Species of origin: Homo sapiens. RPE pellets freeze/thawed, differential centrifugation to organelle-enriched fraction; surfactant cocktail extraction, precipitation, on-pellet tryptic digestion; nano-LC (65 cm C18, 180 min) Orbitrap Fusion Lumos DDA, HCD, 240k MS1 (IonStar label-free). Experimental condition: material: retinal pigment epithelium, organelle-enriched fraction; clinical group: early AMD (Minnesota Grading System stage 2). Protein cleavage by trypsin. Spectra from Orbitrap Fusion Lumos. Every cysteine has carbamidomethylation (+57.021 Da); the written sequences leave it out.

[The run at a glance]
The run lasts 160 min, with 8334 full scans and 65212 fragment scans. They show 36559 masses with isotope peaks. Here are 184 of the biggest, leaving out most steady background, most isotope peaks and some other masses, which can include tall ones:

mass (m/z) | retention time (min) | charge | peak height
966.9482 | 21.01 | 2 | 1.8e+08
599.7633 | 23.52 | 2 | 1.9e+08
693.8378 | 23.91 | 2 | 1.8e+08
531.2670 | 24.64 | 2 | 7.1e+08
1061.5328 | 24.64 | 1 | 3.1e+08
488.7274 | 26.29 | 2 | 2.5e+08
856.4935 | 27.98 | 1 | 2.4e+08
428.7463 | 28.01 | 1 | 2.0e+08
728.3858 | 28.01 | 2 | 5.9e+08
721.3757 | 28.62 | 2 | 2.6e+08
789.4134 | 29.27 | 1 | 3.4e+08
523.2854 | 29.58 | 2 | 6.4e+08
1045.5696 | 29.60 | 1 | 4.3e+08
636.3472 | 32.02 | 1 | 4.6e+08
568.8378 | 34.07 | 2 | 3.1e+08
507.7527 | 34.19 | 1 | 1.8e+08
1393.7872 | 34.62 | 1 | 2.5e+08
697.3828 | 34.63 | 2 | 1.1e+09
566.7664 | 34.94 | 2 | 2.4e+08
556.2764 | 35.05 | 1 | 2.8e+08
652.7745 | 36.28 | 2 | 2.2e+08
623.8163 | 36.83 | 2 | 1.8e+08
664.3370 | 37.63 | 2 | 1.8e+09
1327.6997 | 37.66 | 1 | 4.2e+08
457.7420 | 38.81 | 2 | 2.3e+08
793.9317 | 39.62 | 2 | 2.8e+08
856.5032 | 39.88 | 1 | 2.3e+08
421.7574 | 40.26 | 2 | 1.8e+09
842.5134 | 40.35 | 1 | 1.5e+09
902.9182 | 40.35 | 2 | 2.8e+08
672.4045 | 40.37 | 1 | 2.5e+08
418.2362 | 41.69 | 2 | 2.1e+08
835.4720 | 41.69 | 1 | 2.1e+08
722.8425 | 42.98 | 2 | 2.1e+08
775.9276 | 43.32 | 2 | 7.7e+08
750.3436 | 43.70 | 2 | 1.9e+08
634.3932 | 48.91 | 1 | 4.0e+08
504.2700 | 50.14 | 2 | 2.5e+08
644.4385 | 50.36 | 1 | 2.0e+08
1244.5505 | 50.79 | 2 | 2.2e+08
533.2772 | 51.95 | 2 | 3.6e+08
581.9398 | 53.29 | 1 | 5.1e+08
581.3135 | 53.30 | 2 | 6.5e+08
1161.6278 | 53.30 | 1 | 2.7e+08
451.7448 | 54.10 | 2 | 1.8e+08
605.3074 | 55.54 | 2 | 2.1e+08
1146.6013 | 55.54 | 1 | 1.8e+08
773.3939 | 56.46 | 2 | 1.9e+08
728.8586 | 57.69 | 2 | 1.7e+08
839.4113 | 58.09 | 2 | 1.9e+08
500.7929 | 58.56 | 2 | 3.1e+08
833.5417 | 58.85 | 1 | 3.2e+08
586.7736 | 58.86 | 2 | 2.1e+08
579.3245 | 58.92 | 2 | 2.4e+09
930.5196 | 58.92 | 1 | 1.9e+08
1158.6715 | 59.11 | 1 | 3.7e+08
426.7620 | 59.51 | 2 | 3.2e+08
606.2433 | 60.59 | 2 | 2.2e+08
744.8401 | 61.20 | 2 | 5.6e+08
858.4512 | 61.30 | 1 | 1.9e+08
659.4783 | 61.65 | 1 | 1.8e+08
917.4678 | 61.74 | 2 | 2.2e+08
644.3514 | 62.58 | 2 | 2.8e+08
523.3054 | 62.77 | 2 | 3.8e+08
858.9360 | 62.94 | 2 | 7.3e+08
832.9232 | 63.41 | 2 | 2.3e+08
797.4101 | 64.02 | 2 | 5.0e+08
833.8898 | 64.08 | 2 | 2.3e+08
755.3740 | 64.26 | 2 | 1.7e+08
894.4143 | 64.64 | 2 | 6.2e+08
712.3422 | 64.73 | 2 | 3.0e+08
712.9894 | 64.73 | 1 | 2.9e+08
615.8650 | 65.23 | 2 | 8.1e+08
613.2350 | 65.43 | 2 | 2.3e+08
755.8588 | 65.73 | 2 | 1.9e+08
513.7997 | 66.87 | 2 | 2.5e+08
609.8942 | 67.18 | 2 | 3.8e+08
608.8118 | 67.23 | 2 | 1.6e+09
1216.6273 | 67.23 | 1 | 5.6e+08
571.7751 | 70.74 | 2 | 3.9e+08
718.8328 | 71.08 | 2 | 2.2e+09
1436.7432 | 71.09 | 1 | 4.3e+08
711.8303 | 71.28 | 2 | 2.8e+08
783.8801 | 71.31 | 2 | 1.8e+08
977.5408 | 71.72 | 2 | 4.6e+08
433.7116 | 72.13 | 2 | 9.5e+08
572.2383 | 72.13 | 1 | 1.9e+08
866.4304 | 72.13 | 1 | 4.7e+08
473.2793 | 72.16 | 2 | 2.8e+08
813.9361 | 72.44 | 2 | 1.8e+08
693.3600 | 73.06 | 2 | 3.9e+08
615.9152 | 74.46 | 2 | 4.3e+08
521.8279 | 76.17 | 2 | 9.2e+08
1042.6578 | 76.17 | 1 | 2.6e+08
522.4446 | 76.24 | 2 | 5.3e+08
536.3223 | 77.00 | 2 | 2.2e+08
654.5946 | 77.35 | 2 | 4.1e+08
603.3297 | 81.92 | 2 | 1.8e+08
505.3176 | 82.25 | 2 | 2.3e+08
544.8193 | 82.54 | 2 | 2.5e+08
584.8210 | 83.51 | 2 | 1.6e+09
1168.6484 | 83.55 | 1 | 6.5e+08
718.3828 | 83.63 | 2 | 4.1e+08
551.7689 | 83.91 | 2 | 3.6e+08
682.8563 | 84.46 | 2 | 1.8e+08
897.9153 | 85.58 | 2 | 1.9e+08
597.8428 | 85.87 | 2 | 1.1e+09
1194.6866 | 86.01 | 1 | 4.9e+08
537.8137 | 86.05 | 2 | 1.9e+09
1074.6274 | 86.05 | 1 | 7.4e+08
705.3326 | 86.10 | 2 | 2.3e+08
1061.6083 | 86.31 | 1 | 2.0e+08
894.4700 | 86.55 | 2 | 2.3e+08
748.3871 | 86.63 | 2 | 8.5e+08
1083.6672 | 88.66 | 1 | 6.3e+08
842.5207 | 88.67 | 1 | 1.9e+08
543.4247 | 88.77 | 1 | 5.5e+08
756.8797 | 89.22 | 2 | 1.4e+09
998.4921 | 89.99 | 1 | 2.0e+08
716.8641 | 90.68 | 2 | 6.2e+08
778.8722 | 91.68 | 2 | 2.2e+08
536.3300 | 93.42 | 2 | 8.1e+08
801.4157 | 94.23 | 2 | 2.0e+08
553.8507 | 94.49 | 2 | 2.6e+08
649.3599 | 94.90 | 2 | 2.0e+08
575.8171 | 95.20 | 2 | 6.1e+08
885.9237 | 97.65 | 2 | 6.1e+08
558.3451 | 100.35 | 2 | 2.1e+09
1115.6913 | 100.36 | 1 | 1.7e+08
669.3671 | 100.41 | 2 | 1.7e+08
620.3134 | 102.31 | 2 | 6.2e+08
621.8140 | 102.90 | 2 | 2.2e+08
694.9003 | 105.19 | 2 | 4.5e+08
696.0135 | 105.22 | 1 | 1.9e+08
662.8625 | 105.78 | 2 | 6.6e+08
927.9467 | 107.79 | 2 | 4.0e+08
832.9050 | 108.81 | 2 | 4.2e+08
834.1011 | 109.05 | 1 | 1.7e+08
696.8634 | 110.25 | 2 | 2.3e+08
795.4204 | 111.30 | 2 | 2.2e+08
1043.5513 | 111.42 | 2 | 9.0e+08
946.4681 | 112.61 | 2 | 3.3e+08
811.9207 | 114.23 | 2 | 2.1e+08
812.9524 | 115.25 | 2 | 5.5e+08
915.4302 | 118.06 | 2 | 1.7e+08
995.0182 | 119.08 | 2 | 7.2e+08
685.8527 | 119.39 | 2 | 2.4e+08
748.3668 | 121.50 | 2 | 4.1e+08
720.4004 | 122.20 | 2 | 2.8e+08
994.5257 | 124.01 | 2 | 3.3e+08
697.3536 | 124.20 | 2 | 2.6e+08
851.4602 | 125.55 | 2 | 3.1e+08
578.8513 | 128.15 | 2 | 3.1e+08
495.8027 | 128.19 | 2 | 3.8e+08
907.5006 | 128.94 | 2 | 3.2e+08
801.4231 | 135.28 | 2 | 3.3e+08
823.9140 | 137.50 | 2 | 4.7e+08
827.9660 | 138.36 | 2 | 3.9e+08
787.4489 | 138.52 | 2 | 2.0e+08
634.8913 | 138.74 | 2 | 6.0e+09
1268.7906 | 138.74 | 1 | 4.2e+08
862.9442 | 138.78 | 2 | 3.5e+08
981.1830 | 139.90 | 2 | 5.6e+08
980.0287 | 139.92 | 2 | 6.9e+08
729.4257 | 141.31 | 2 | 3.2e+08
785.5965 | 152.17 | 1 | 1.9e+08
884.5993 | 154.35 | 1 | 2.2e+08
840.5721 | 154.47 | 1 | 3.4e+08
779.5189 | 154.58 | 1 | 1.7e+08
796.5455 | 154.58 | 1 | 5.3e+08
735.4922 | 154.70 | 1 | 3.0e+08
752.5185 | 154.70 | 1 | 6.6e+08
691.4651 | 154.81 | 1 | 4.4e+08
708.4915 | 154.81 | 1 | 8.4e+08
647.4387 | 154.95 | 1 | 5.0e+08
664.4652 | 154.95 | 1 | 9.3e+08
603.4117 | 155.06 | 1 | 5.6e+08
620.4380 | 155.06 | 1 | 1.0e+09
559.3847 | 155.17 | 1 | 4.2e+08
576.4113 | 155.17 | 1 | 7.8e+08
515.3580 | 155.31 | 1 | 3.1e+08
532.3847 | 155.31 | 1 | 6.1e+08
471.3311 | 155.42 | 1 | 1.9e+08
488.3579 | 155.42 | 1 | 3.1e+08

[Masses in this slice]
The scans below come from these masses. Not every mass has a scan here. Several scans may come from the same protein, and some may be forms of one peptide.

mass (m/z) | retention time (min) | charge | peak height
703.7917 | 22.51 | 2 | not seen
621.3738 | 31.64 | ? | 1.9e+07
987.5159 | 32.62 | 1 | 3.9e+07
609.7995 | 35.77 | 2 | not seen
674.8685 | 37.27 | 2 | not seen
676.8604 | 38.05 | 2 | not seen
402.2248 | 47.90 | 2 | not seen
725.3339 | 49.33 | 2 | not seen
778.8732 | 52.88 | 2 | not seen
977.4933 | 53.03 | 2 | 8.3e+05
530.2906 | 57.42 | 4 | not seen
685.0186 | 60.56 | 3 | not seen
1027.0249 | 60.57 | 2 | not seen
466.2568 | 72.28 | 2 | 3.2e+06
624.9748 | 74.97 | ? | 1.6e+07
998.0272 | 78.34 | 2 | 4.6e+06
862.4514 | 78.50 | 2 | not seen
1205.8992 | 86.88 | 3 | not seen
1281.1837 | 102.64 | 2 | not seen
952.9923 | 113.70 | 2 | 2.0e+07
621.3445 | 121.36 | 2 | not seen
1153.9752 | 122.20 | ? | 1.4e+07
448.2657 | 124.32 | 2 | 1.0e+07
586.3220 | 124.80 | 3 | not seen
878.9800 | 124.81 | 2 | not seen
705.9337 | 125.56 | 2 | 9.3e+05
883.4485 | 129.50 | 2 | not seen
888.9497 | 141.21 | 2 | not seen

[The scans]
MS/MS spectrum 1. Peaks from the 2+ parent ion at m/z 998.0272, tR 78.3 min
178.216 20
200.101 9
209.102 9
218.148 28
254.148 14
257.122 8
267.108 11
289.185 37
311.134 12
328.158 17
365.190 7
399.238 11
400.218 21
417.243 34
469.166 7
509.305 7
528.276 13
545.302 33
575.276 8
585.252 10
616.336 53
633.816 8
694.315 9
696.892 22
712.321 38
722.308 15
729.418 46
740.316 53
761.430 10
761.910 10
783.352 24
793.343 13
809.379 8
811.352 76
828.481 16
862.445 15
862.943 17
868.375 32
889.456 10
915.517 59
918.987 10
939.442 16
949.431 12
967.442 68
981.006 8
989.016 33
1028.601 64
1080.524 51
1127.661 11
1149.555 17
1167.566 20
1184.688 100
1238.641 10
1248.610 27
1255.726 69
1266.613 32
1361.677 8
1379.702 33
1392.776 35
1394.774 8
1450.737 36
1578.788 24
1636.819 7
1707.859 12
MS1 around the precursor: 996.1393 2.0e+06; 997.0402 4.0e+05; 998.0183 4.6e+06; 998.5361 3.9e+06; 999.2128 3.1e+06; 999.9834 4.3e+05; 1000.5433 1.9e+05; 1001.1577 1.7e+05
Best match: GTLSDEHAGVISVLAQQAAK - 0.99
From: Ragulator complex protein LAMTOR5 (LAMTOR5, O43504)
Peak annotations: 200.101 [internal AQ]; 209.102 [internal HA]; 218.148 [y2]; 254.148 [b3-H2O]; 257.122 [internal QQ]; 267.108 [internal EH]; 289.185 [y3]; 328.158 [internal AQQ]; 365.190 [internal HAGV]; 400.218 [y4-NH3]; 417.243 [y4]; 469.166 [internal SDEH]; 528.276 [y5-NH3]; 545.302 [y5]; 575.276 [b12-H2O^2+]; 585.252 [b6-H2O]; 616.336 [y6]; 633.816 [b13^2+]; 696.892 [y14^2+]; 712.321 [a7]; 722.308 [b7-H2O]; 729.418 [y7]; 740.316 [b7]; 783.352 [a8]; 793.343 [b8-H2O]; 811.352 [b8]; 828.481 [y8]; 862.445 [y17^2+]; 862.943 [y17^2+ isotope]; 868.375 [b9]; 889.456 [b18^2+]; 915.517 [y9]; 918.987 [y18^2+]; 939.442 [a10]; 949.431 [b10-H2O]; 967.442 [b10]; 989.016 [parent-H2O^2+]; 1028.601 [y10]; 1080.524 [b11]; 1127.661 [y11]; 1149.555 [b12-H2O]; 1167.566 [b12]; 1184.688 [y12]; 1248.610 [b13-H2O]; 1255.726 [y13]; 1266.613 [b13]; 1361.677 [b14-H2O]; 1379.702 [b14]; 1392.776 [y14]; 1450.737 [b15]; 1578.788 [b16]

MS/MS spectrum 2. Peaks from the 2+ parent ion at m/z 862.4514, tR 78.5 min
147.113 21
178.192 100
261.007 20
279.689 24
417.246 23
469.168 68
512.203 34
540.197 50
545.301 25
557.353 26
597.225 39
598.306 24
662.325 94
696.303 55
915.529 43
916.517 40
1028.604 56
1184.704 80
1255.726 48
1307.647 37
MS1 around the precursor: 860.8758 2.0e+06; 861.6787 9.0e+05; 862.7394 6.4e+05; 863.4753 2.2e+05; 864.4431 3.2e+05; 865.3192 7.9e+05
Compared with scan 1, the neutral mass is about 271.15 Da lighter. Recurring here: that scan's y4, y5, y9, y10, y12 and y13. Moved by the same mass: that scan's b7 to 469.168 (b4 here), b8 to 540.197 (b5 here), b9 to 597.225 (b6 here), b10 to 696.303 (b7 here), b16 to 1307.647 (b13 here).
Best match: SDEHAGVISVLAQQAAK - 0.99
From: Ragulator complex protein LAMTOR5 (LAMTOR5, O43504)
Peak annotations: 147.113 [y1]; 417.246 [y4]; 469.168 [b4]; 540.197 [b5]; 545.301 [y5]; 597.225 [b6]; 696.303 [b7]; 915.529 [y9]; 1028.604 [y10]; 1184.704 [y12]; 1255.726 [y13]; 1307.647 [b13]

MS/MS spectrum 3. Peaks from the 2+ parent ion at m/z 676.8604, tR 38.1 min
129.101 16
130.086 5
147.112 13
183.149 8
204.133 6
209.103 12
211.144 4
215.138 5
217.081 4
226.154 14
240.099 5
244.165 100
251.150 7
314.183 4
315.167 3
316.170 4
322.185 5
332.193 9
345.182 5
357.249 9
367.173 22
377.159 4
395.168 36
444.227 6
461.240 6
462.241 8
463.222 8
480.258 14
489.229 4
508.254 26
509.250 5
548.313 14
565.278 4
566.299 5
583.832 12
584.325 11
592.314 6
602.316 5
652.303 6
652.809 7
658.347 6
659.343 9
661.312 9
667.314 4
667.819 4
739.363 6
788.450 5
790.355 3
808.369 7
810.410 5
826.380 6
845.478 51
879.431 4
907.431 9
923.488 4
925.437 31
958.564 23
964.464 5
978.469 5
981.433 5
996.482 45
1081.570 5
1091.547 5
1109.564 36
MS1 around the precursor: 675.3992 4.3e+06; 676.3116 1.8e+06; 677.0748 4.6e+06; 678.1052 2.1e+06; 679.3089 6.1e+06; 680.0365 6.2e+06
Best match: ADAHLGSSSVALPK - 0.99
From: Torsin-1A-interacting protein 2 (TOR1AIP2, Q8NFQ8)
Peak annotations: 129.101 [y1-H2O]; 130.086 [y1-NH3]; 147.112 [y1]; 183.149 [internal LP-CO]; 209.103 [internal AH]; 211.144 [internal LP]; 226.154 [y2-H2O]; 240.099 [b3-H2O]; 244.165 [y2]; 251.150 [internal HL]; 357.249 [y3]; 367.173 [a4]; 377.159 [b4-H2O]; 395.168 [b4]; 463.222 [b10^2+]; 480.258 [a5]; 508.254 [b5]; 548.313 [y11^2+]; 565.278 [b6]; 583.832 [y12^2+]; 652.303 [b7]; 788.450 [y8]; 808.369 [b9-H2O]; 826.380 [b9]; 845.478 [y9]; 907.431 [b10-H2O]; 925.437 [b10]; 958.564 [y10]; 978.469 [b11-H2O]; 996.482 [b11]; 1081.570 [a12]; 1091.547 [b12-H2O]; 1109.564 [b12]

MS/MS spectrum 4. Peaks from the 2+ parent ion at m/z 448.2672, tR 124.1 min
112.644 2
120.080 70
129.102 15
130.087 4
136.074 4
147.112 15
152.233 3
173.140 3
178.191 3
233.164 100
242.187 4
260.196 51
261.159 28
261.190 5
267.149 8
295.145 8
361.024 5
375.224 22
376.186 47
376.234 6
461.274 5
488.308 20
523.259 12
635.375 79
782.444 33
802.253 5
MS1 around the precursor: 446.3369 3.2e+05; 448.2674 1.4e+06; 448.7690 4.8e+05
Best match: LFFLDLK - 0.99
From: Long-chain fatty acid transport protein 1 (SLC27A1, Q6PCB7)
Peak annotations: 120.080 [F immonium]; 129.102 [y1-H2O]; 130.087 [y1-NH3]; 147.112 [y1]; 233.164 [a2]; 242.187 [y2-H2O]; 260.196 [y2]; 261.159 [b2]; 267.149 [internal FF-CO]; 295.145 [internal FF]; 375.224 [y3]; 376.186 [internal FLD]; 488.308 [y4]; 523.259 [internal FFLD]; 635.375 [y5]; 782.444 [y6]

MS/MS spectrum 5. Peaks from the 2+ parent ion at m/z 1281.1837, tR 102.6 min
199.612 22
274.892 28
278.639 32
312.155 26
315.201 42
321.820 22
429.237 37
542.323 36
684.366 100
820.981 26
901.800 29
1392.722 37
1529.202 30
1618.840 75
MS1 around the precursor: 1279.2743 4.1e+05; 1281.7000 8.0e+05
Best match: DTIVLLCKPEPELNAAIPSANPAK - 0.90
From: Programmed cell death 6-interacting protein (PDCD6IP, Q8WUM4)
Peak annotations: 312.155 [b3-H2O]; 315.201 [y3]; 429.237 [b4]; 542.323 [b5]; 684.366 [y7]; 1392.722 [y14]; 1618.840 [y16]

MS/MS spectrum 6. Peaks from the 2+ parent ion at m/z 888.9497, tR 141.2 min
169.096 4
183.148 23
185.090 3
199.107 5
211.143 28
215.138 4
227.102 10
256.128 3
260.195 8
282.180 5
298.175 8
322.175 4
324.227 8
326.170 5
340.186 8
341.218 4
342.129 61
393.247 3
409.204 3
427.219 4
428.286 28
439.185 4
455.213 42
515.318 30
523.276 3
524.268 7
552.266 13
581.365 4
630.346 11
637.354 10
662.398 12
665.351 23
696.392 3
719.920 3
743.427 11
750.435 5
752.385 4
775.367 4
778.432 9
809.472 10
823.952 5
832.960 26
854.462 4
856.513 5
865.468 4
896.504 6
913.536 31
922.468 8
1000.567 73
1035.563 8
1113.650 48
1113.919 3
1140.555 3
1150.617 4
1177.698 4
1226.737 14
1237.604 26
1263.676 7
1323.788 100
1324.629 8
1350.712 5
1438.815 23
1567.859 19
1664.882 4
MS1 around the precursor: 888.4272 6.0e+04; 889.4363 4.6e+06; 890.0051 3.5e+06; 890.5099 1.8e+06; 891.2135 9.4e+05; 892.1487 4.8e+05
Best match: ELPLSPAFFGED[Dehydrated]GIFR - 0.30; or ELPLSPAFFGE[Dehydrated]DGIFR - 0.05; or other - 0.65
From: Pre-B-cell leukemia transcription factor-interacting protein 1 (PBXIP1, Q96AQ6), if the peptide is right
Peak annotations, taking the likeliest candidate: 215.138 [a2]; 322.175 [b3-H2O]; 340.186 [b3]; 637.354 [b6]; 775.367 [y7]; 1140.555 [y10]; 1237.604 [y11]; 1324.629 [y12]

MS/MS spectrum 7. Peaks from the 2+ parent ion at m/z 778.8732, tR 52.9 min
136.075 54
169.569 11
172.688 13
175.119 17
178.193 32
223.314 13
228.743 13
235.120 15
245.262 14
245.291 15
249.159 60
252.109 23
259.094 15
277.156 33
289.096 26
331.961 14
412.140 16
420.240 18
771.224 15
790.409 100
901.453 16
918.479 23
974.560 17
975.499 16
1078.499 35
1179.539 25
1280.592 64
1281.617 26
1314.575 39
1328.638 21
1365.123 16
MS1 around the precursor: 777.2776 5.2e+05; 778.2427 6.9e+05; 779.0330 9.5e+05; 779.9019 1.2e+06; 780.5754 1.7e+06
Best match: IYTTCQPSWSSVK - 0.99
From: Clusterin-like protein 1 (CLUL1, Q15846)
Peak annotations: 136.075 [Y immonium]; 249.159 [a2]; 277.156 [b2]; 289.096 [internal CQ]; 420.240 [y4]; 790.409 [y7]; 901.453 [y8-NH3]; 918.479 [y8]; 1078.499 [y9]; 1179.539 [y10]; 1280.592 [y11]

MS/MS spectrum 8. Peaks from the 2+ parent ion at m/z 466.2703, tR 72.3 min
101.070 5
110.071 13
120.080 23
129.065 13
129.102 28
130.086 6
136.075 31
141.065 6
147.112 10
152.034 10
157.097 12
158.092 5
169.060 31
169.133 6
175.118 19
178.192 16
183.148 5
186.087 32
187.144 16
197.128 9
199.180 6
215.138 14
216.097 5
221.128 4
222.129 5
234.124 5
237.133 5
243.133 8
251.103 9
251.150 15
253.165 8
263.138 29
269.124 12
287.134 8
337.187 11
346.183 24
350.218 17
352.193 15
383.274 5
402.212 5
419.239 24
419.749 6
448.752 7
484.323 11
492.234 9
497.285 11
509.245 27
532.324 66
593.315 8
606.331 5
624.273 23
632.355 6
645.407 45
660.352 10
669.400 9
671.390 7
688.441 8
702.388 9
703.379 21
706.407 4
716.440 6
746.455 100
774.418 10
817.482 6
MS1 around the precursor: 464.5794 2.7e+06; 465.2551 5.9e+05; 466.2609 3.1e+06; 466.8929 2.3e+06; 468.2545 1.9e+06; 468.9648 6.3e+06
Best match: GQTLLRPF - 0.99
From: Phospholipase ABHD3 (ABHD3, Q8WU67)
Peak annotations: 101.070 [Q immonium]; 120.080 [F immonium]; 158.092 [a2]; 169.060 [b2-NH3]; 186.087 [b2]; 187.144 [internal TL-CO]; 197.128 [internal TL-H2O]; 215.138 [internal TL]; 263.138 [y2]; 269.124 [b3-H2O]; 287.134 [b3]; 383.274 [internal LLR]; 402.212 [y3-NH3]; 419.239 [y3]; 484.323 [internal TLLR]; 532.324 [y4]; 645.407 [y5]; 669.400 [b6]; 746.455 [y6]

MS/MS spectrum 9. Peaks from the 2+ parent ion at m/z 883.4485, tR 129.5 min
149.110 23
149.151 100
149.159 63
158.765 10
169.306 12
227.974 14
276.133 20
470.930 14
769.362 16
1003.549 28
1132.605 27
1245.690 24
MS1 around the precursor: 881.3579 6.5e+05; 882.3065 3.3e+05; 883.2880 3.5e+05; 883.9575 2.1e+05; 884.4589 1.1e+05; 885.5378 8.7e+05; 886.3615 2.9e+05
Best match: FQNMLEFQTPELLR - 0.90
From: 3'-5' RNA helicase YTHDC2 (YTHDC2, Q9H6S0)
Peak annotations: 276.133 [b2]; 1003.549 [y8]; 1132.605 [y9]; 1245.690 [y10]

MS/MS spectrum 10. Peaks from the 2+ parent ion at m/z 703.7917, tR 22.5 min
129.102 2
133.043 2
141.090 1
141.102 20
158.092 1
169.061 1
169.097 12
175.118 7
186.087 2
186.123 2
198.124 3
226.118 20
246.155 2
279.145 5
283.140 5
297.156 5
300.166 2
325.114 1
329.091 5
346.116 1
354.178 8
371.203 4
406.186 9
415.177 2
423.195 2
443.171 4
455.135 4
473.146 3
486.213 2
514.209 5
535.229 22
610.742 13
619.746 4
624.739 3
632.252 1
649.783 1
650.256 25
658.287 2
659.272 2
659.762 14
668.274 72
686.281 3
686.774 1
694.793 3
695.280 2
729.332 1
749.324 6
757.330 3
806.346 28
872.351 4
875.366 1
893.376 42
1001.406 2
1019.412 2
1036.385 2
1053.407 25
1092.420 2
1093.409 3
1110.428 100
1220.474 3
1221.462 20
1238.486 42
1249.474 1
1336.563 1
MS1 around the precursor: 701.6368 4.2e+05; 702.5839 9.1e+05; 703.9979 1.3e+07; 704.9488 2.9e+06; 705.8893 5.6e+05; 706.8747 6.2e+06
Best match: APQGCSGVDECAR - 0.99
From: Pre-B-cell leukemia transcription factor-interacting protein 1 (PBXIP1, Q96AQ6)
Peak annotations: 133.043 [C(cam) immonium]; 141.102 [a2]; 158.092 [y1-NH3]; 169.097 [b2]; 175.118 [y1]; 186.087 [internal QG]; 198.124 [internal PQ-CO]; 226.118 [internal PQ]; 246.155 [y2]; 279.145 [b3-H2O]; 283.140 [internal PQG]; 297.156 [b3]; 346.116 [internal QGC]; 354.178 [b4]; 406.186 [y3]; 443.171 [internal PQGC]; 486.213 [a5]; 514.209 [b5]; 535.229 [y4]; 610.742 [y11-H2O^2+]; 619.746 [y11^2+]; 632.252 [y5-H2O]; 650.256 [y5]; 659.272 [y12-H2O^2+]; 659.762 [y12-NH3^2+]; 668.274 [y12^2+]; 694.793 [parent-H2O^2+]; 695.280 [parent-NH3^2+]; 729.332 [a8]; 749.324 [y6]; 757.330 [b8]; 806.346 [y7]; 872.351 [b9]; 875.366 [y8-H2O]; 893.376 [y8]; 1001.406 [b10]; 1036.385 [y9-NH3]; 1053.407 [y9]; 1092.420 [y10-H2O]; 1093.409 [y10-NH3]; 1110.428 [y10]; 1220.474 [y11-H2O]; 1221.462 [y11-NH3]; 1238.486 [y11]

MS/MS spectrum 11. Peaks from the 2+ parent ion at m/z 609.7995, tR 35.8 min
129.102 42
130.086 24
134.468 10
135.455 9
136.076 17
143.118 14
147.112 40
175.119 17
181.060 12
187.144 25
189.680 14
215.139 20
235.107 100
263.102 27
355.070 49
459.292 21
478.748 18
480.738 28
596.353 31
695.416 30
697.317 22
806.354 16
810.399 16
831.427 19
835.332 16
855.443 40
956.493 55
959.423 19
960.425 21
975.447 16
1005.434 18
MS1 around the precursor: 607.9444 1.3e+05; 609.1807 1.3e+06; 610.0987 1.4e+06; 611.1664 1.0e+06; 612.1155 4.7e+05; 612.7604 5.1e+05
Best match: DFTCVHQALK - 0.99
From: Plasma protease C1 inhibitor (SERPING1, P05155)
Peak annotations: 129.102 [y1-H2O]; 130.086 [y1-NH3]; 147.112 [y1]; 235.107 [a2]; 263.102 [b2]; 459.292 [y4]; 478.748 [y8^2+]; 596.353 [y5]; 695.416 [y6]; 855.443 [y7]; 956.493 [y8]

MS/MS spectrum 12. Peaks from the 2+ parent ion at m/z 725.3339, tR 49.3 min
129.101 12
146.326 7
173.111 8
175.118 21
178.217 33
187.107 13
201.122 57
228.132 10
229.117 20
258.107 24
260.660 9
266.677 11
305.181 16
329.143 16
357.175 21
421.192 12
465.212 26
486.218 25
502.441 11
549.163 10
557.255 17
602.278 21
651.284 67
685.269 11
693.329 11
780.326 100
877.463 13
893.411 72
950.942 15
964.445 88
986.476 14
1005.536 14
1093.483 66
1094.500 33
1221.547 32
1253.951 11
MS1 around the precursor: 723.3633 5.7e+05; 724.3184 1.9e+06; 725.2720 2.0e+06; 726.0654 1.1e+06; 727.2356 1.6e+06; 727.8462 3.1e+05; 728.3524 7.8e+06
Best match: DIQEALESCQTR - 0.99
From: Transmembrane and coiled-coil domain protein 3 (TMCC3, Q9ULS5)
Peak annotations: 175.118 [y1]; 201.122 [a2]; 229.117 [b2]; 258.107 [internal QE]; 329.143 [internal QEA]; 357.175 [b3]; 486.218 [b4]; 557.255 [b5]; 651.284 [y5]; 780.326 [y6]; 893.411 [y7]; 964.445 [y8]; 1093.483 [y9]; 1221.547 [y10]

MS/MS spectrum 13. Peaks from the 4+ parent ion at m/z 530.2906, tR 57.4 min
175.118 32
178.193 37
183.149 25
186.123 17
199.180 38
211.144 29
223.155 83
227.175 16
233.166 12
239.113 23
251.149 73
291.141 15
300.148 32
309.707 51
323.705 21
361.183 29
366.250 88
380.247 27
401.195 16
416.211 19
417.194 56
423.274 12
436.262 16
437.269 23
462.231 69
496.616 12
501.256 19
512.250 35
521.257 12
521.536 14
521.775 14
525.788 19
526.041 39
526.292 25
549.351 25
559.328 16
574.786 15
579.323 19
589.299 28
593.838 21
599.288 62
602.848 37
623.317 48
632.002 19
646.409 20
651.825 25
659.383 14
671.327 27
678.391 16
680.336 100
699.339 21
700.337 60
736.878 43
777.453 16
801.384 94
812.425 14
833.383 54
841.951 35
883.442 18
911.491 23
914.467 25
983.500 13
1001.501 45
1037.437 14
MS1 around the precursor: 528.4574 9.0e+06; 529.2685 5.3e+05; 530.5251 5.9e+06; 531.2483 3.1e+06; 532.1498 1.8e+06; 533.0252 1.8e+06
Best match: HIGKPLLGGPFSLTTHTGER - 0.99
From: Protein SCO1 homolog, mitochondrial (SCO1, O75880)
Peak annotations: 175.118 [y1]; 183.149 [internal PL-CO]; 186.123 [internal GK]; 199.180 [internal LL-CO]; 211.144 [internal PL]; 223.155 [a2]; 227.175 [internal LL]; 239.113 [internal TH]; 251.149 [b2]; 291.141 [y5-H2O^2+]; 300.148 [y5^2+]; 323.705 [b6^2+]; 361.183 [y3]; 380.247 [b7^2+]; 401.195 [y7^2+]; 436.262 [b4]; 437.269 [b9^2+]; 462.231 [y4]; 501.256 [y9^2+]; 525.788 [parent-H2O^4+]; 526.041 [parent-NH3^4+]; 526.292 [parent-NH3^4+ isotope]; 559.328 [b11^2+]; 574.786 [y10^2+]; 593.838 [b12-H2O^2+]; 599.288 [y5]; 602.848 [b12^2+]; 623.317 [y11^2+]; 646.409 [b6]; 651.825 [y12^2+]; 659.383 [b13^2+]; 671.327 [y13-H2O^2+]; 680.336 [y13^2+]; 700.337 [y6]; 736.878 [y14^2+]; 801.384 [y7]; 841.951 [y16^2+]; 914.467 [y8]; 983.500 [y9-H2O]; 1001.501 [y9]

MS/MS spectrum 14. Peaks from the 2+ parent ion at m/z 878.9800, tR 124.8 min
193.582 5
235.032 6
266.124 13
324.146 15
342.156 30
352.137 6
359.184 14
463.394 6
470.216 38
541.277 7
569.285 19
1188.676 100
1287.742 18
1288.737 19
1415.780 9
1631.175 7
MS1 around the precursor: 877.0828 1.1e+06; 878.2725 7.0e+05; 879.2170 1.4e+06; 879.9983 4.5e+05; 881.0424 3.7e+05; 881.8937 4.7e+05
Best match: GFHQVPFAPIVFIER - 0.60; or other - 0.40
From: Glutamine--tRNA ligase (QARS1, P47897), if the peptide is right
Peak annotations: 266.124 [internal HQ]; 324.146 [b3-H2O]; 342.156 [b3]; 470.216 [b4]; 569.285 [b5]; 1188.676 [y10]; 1287.742 [y11]; 1288.737 [y11 isotope]

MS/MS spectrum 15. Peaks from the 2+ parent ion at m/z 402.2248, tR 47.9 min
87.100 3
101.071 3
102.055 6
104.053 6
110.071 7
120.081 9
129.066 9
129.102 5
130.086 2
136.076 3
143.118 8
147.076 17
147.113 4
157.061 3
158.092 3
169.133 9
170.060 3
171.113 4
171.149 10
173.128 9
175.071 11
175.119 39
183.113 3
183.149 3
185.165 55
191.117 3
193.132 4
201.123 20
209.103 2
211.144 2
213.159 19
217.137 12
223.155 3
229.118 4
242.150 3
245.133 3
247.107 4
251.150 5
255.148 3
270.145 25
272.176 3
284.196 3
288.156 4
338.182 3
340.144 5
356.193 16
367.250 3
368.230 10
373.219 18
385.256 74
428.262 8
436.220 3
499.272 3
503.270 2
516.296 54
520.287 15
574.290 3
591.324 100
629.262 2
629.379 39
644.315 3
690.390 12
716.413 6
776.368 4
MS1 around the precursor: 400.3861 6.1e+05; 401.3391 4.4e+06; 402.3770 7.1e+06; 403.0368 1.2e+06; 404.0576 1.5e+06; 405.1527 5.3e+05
Best match: SSLMPLR - 0.99
From: Solute carrier family 2, facilitated glucose transporter member 12 (SLC2A12, Q8TD20)
Peak annotations: 104.053 [M immonium]; 147.076 [a2]; 157.061 [b2-H2O]; 158.092 [y1-NH3]; 175.071 [b2]; 175.119 [y1]; 270.145 [b3-H2O]; 288.156 [b3]; 368.230 [y3-NH3]; 385.256 [y3]; 499.272 [y4-NH3]; 516.296 [y4]; 629.379 [y5]; 716.413 [y6]

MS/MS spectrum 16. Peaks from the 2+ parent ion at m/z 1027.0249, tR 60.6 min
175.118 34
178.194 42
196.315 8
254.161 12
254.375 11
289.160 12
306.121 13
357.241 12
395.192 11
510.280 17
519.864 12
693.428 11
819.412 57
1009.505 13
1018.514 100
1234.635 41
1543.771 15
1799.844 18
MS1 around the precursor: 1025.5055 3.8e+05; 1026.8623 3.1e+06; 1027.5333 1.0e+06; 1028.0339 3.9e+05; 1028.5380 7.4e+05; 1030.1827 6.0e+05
Best match: RPGQAPPDQEALQVVYER - 0.60; or other - 0.40
From: ADP-ribosylation factor-binding protein GGA2 (GGA2, Q9UJY4), if the peptide is right
Peak annotations: 175.118 [y1]; 254.161 [b2]; 510.280 [b5]; 819.412 [b8]; 1018.514 [parent-NH3^2+]; 1234.635 [y10]; 1543.771 [y13]

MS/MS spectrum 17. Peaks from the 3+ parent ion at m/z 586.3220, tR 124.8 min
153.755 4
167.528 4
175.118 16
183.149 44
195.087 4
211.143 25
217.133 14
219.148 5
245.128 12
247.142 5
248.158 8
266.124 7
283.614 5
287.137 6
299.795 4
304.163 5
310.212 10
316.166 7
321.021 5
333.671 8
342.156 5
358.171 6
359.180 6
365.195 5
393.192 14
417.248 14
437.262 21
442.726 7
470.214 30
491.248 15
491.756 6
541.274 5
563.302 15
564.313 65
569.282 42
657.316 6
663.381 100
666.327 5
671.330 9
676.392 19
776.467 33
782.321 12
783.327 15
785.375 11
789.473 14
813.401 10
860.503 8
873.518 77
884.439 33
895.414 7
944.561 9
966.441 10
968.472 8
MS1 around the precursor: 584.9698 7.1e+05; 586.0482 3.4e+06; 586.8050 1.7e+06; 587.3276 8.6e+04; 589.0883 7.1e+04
Best match: GFHQVPFAPIVFIER - 0.99
From: Glutamine--tRNA ligase (QARS1, P47897)
Peak annotations: 175.118 [y1]; 183.149 [internal PI-CO]; 211.143 [internal PI]; 217.133 [internal PF-CO]; 219.148 [internal VF-CO]; 245.128 [internal PF]; 247.142 [internal VF]; 266.124 [internal HQ]; 287.137 [y2-NH3]; 304.163 [y2]; 310.212 [internal PIV]; 316.166 [internal PFA]; 333.671 [b6^2+]; 342.156 [b3]; 365.195 [internal HQV]; 417.248 [y3]; 437.262 [y7^2+]; 442.726 [b8^2+]; 470.214 [b4]; 491.248 [b9^2+]; 564.313 [y4]; 569.282 [b5]; 663.381 [y5]; 666.327 [b6]; 776.467 [y6]; 813.401 [b7]; 873.518 [y7]; 884.439 [b8]; 944.561 [y8]

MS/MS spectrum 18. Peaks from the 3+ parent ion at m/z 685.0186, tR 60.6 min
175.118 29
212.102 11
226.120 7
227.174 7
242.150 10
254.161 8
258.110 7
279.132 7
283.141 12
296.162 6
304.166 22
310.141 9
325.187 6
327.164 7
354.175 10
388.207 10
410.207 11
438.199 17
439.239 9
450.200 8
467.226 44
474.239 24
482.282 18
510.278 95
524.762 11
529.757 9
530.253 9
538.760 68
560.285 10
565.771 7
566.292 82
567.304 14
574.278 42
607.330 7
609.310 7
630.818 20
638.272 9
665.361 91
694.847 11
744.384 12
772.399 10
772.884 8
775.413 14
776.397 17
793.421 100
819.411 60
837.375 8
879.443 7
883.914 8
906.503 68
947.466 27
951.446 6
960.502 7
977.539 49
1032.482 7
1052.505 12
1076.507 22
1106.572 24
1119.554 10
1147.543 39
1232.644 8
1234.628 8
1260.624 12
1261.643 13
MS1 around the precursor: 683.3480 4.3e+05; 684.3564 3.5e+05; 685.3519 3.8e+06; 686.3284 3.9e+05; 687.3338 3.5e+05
Best match: RPGQAPPDQEALQVVYER - 0.99
From: ADP-ribosylation factor-binding protein GGA2 (GGA2, Q9UJY4)
Peak annotations: 175.118 [y1]; 242.150 [internal LQ]; 254.161 [b2]; 258.110 [internal QE]; 283.141 [internal PGQ]; 304.166 [y2]; 310.141 [internal PPD]; 354.175 [internal PGQA]; 388.207 [y6-H2O^2+]; 410.207 [b8^2+]; 438.199 [internal PPDQ]; 439.239 [b4]; 450.200 [y3-NH3]; 467.226 [y3]; 474.239 [b9^2+]; 482.282 [a5]; 510.278 [b5]; 529.757 [b10-H2O^2+]; 530.253 [b10-NH3^2+]; 538.760 [b10^2+]; 565.771 [b11-NH3^2+]; 566.292 [y4]; 574.278 [b11^2+]; 607.330 [b6]; 609.310 [y10-NH3^2+]; 630.818 [b12^2+]; 638.272 [internal PPDQEA]; 665.361 [y5]; 694.847 [b13^2+]; 744.384 [b14^2+]; 772.399 [y13^2+]; 775.413 [y6-H2O]; 776.397 [y6-NH3]; 793.421 [y6]; 819.411 [b8]; 906.503 [y7]; 947.466 [b9]; 960.502 [y8-NH3]; 977.539 [y8]; 1076.507 [b10]; 1106.572 [y9]; 1119.554 [a11]; 1147.543 [b11]; 1232.644 [a12]; 1234.628 [y10]; 1260.624 [b12]

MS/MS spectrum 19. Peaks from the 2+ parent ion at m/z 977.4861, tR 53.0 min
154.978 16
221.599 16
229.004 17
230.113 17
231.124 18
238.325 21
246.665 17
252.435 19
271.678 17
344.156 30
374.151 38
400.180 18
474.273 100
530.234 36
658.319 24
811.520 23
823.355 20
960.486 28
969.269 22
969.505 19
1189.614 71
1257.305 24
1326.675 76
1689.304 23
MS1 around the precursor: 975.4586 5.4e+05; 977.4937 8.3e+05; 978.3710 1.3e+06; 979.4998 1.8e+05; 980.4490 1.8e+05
Best match: none found

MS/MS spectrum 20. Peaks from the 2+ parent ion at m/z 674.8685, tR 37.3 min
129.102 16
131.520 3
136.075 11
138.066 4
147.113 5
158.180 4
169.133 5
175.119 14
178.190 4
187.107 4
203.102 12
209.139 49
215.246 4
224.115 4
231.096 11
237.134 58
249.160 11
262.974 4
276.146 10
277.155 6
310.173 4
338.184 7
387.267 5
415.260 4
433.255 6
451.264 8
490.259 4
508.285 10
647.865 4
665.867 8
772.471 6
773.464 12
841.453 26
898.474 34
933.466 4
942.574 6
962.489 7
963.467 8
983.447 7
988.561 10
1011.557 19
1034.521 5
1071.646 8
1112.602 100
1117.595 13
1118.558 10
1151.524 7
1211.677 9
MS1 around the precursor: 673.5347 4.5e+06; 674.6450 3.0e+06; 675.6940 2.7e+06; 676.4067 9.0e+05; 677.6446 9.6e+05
Best match: HVTLGPGQSPLSR - 0.99
From: Synemin (SYNM, O15061)
Peak annotations: 175.119 [y1]; 209.139 [a2]; 237.134 [b2]; 338.184 [b3]; 433.255 [b4-H2O]; 451.264 [b4]; 508.285 [b5]; 665.867 [parent-H2O^2+]; 841.453 [y8]; 898.474 [y9]; 1011.557 [y10]; 1112.602 [y11]; 1211.677 [y12]

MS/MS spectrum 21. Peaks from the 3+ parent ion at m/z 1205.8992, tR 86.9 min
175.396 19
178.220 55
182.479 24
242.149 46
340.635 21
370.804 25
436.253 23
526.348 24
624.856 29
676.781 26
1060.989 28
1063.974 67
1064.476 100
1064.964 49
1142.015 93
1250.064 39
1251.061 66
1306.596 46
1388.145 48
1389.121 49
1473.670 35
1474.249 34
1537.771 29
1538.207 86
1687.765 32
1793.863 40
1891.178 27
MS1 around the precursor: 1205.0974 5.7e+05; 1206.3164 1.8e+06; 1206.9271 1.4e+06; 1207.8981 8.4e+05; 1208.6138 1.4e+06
Best match: IQSNVEGLYLTDGVPFSCCNPHSPRPCLQNR - 0.60; or other - 0.40
From: Rod outer segment membrane protein 1 (ROM1, Q03395), if the peptide is right
Peak annotations: 242.149 [b2]; 1063.974 [y17^2+]; 1064.476 [y17^2+ isotope]; 1142.015 [y19^2+]; 1250.064 [y21^2+]; 1306.596 [y22^2+]; 1388.145 [y23^2+]; 1687.765 [y29^2+]

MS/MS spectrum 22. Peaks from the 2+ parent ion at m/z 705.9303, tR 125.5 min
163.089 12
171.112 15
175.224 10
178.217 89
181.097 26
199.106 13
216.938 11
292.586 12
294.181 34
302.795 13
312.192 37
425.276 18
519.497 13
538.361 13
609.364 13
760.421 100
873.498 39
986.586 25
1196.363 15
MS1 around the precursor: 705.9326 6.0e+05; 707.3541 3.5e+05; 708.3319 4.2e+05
Best match: PTILLLPGLTGTSK - 0.90
From: Phospholipase ABHD3 (ABHD3, Q8WU67)
Peak annotations: 171.112 [a2]; 181.097 [b2-H2O]; 199.106 [b2]; 294.181 [b3-H2O]; 312.192 [b3]; 425.276 [b4]; 538.361 [b5]; 760.421 [y8]; 873.498 [y9]; 986.586 [y10]

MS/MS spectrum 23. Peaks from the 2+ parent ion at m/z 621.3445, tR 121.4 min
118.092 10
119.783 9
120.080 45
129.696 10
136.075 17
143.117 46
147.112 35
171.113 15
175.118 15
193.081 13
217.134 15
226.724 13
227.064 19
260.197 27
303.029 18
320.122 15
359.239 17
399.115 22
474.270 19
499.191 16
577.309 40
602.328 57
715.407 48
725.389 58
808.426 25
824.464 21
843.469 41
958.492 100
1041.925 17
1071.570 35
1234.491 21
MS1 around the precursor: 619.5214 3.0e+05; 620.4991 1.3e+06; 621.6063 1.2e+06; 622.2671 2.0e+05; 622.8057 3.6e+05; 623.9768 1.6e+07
Best match: GIIDQIQDALR - 0.99
From: Transmembrane protein 94 (TMEM94, Q12767)
Peak annotations: 143.117 [a2]; 171.113 [b2]; 175.118 [y1]; 359.239 [y3]; 474.270 [y4]; 602.328 [y5]; 715.407 [y6]; 843.469 [y7]; 958.492 [y8]; 1071.570 [y9]

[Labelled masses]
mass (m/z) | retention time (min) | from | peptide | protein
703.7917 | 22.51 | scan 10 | APQGCSGVDECAR | PBXIP1
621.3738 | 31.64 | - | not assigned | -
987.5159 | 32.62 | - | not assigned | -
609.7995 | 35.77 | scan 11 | DFTCVHQALK | SERPING1
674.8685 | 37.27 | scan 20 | HVTLGPGQSPLSR | SYNM
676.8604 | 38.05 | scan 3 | ADAHLGSSSVALPK | TOR1AIP2
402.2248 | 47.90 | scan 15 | SSLMPLR | SLC2A12
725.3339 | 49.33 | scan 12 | DIQEALESCQTR | TMCC3
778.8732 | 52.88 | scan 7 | IYTTCQPSWSSVK | CLUL1
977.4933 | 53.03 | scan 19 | not assigned | -
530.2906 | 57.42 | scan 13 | HIGKPLLGGPFSLTTHTGER | SCO1
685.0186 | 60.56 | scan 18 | RPGQAPPDQEALQVVYER | GGA2
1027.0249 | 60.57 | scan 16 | RPGQAPPDQEALQVVYER (uncertain) | GGA2, if the peptide is right
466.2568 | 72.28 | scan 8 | GQTLLRPF | ABHD3
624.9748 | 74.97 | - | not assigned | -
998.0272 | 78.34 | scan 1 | GTLSDEHAGVISVLAQQAAK | LAMTOR5
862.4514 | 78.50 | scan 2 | SDEHAGVISVLAQQAAK | LAMTOR5
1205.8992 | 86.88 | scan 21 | IQSNVEGLYLTDGVPFSCCNPHSPRPCLQNR (uncertain) | ROM1, if the peptide is right
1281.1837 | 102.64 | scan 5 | DTIVLLCKPEPELNAAIPSANPAK | PDCD6IP
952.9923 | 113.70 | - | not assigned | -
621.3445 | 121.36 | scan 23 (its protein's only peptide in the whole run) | GIIDQIQDALR | TMEM94 (rests on one peptide)
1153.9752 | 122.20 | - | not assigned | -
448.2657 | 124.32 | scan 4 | LFFLDLK | SLC27A1
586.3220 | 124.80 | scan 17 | GFHQVPFAPIVFIER | QARS1
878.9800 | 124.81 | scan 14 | GFHQVPFAPIVFIER (uncertain) | QARS1, if the peptide is right
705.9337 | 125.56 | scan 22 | PTILLLPGLTGTSK | ABHD3
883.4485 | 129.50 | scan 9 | FQNMLEFQTPELLR | YTHDC2
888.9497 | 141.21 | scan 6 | ELPLSPAFFGED[Dehydrated]GIFR (only a guess) | PBXIP1, if the peptide is right

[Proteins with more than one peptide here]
- Scans 1 and 2: 2 peptides of Ragulator complex protein LAMTOR5 (LAMTOR5, O43504). These scans cover residues 35-54 of its 91 residues.
- Scans 8 and 22: 2 peptides of Phospholipase ABHD3 (ABHD3, Q8WU67). These scans cover residues 91-98 and 140-153 of its 409 residues.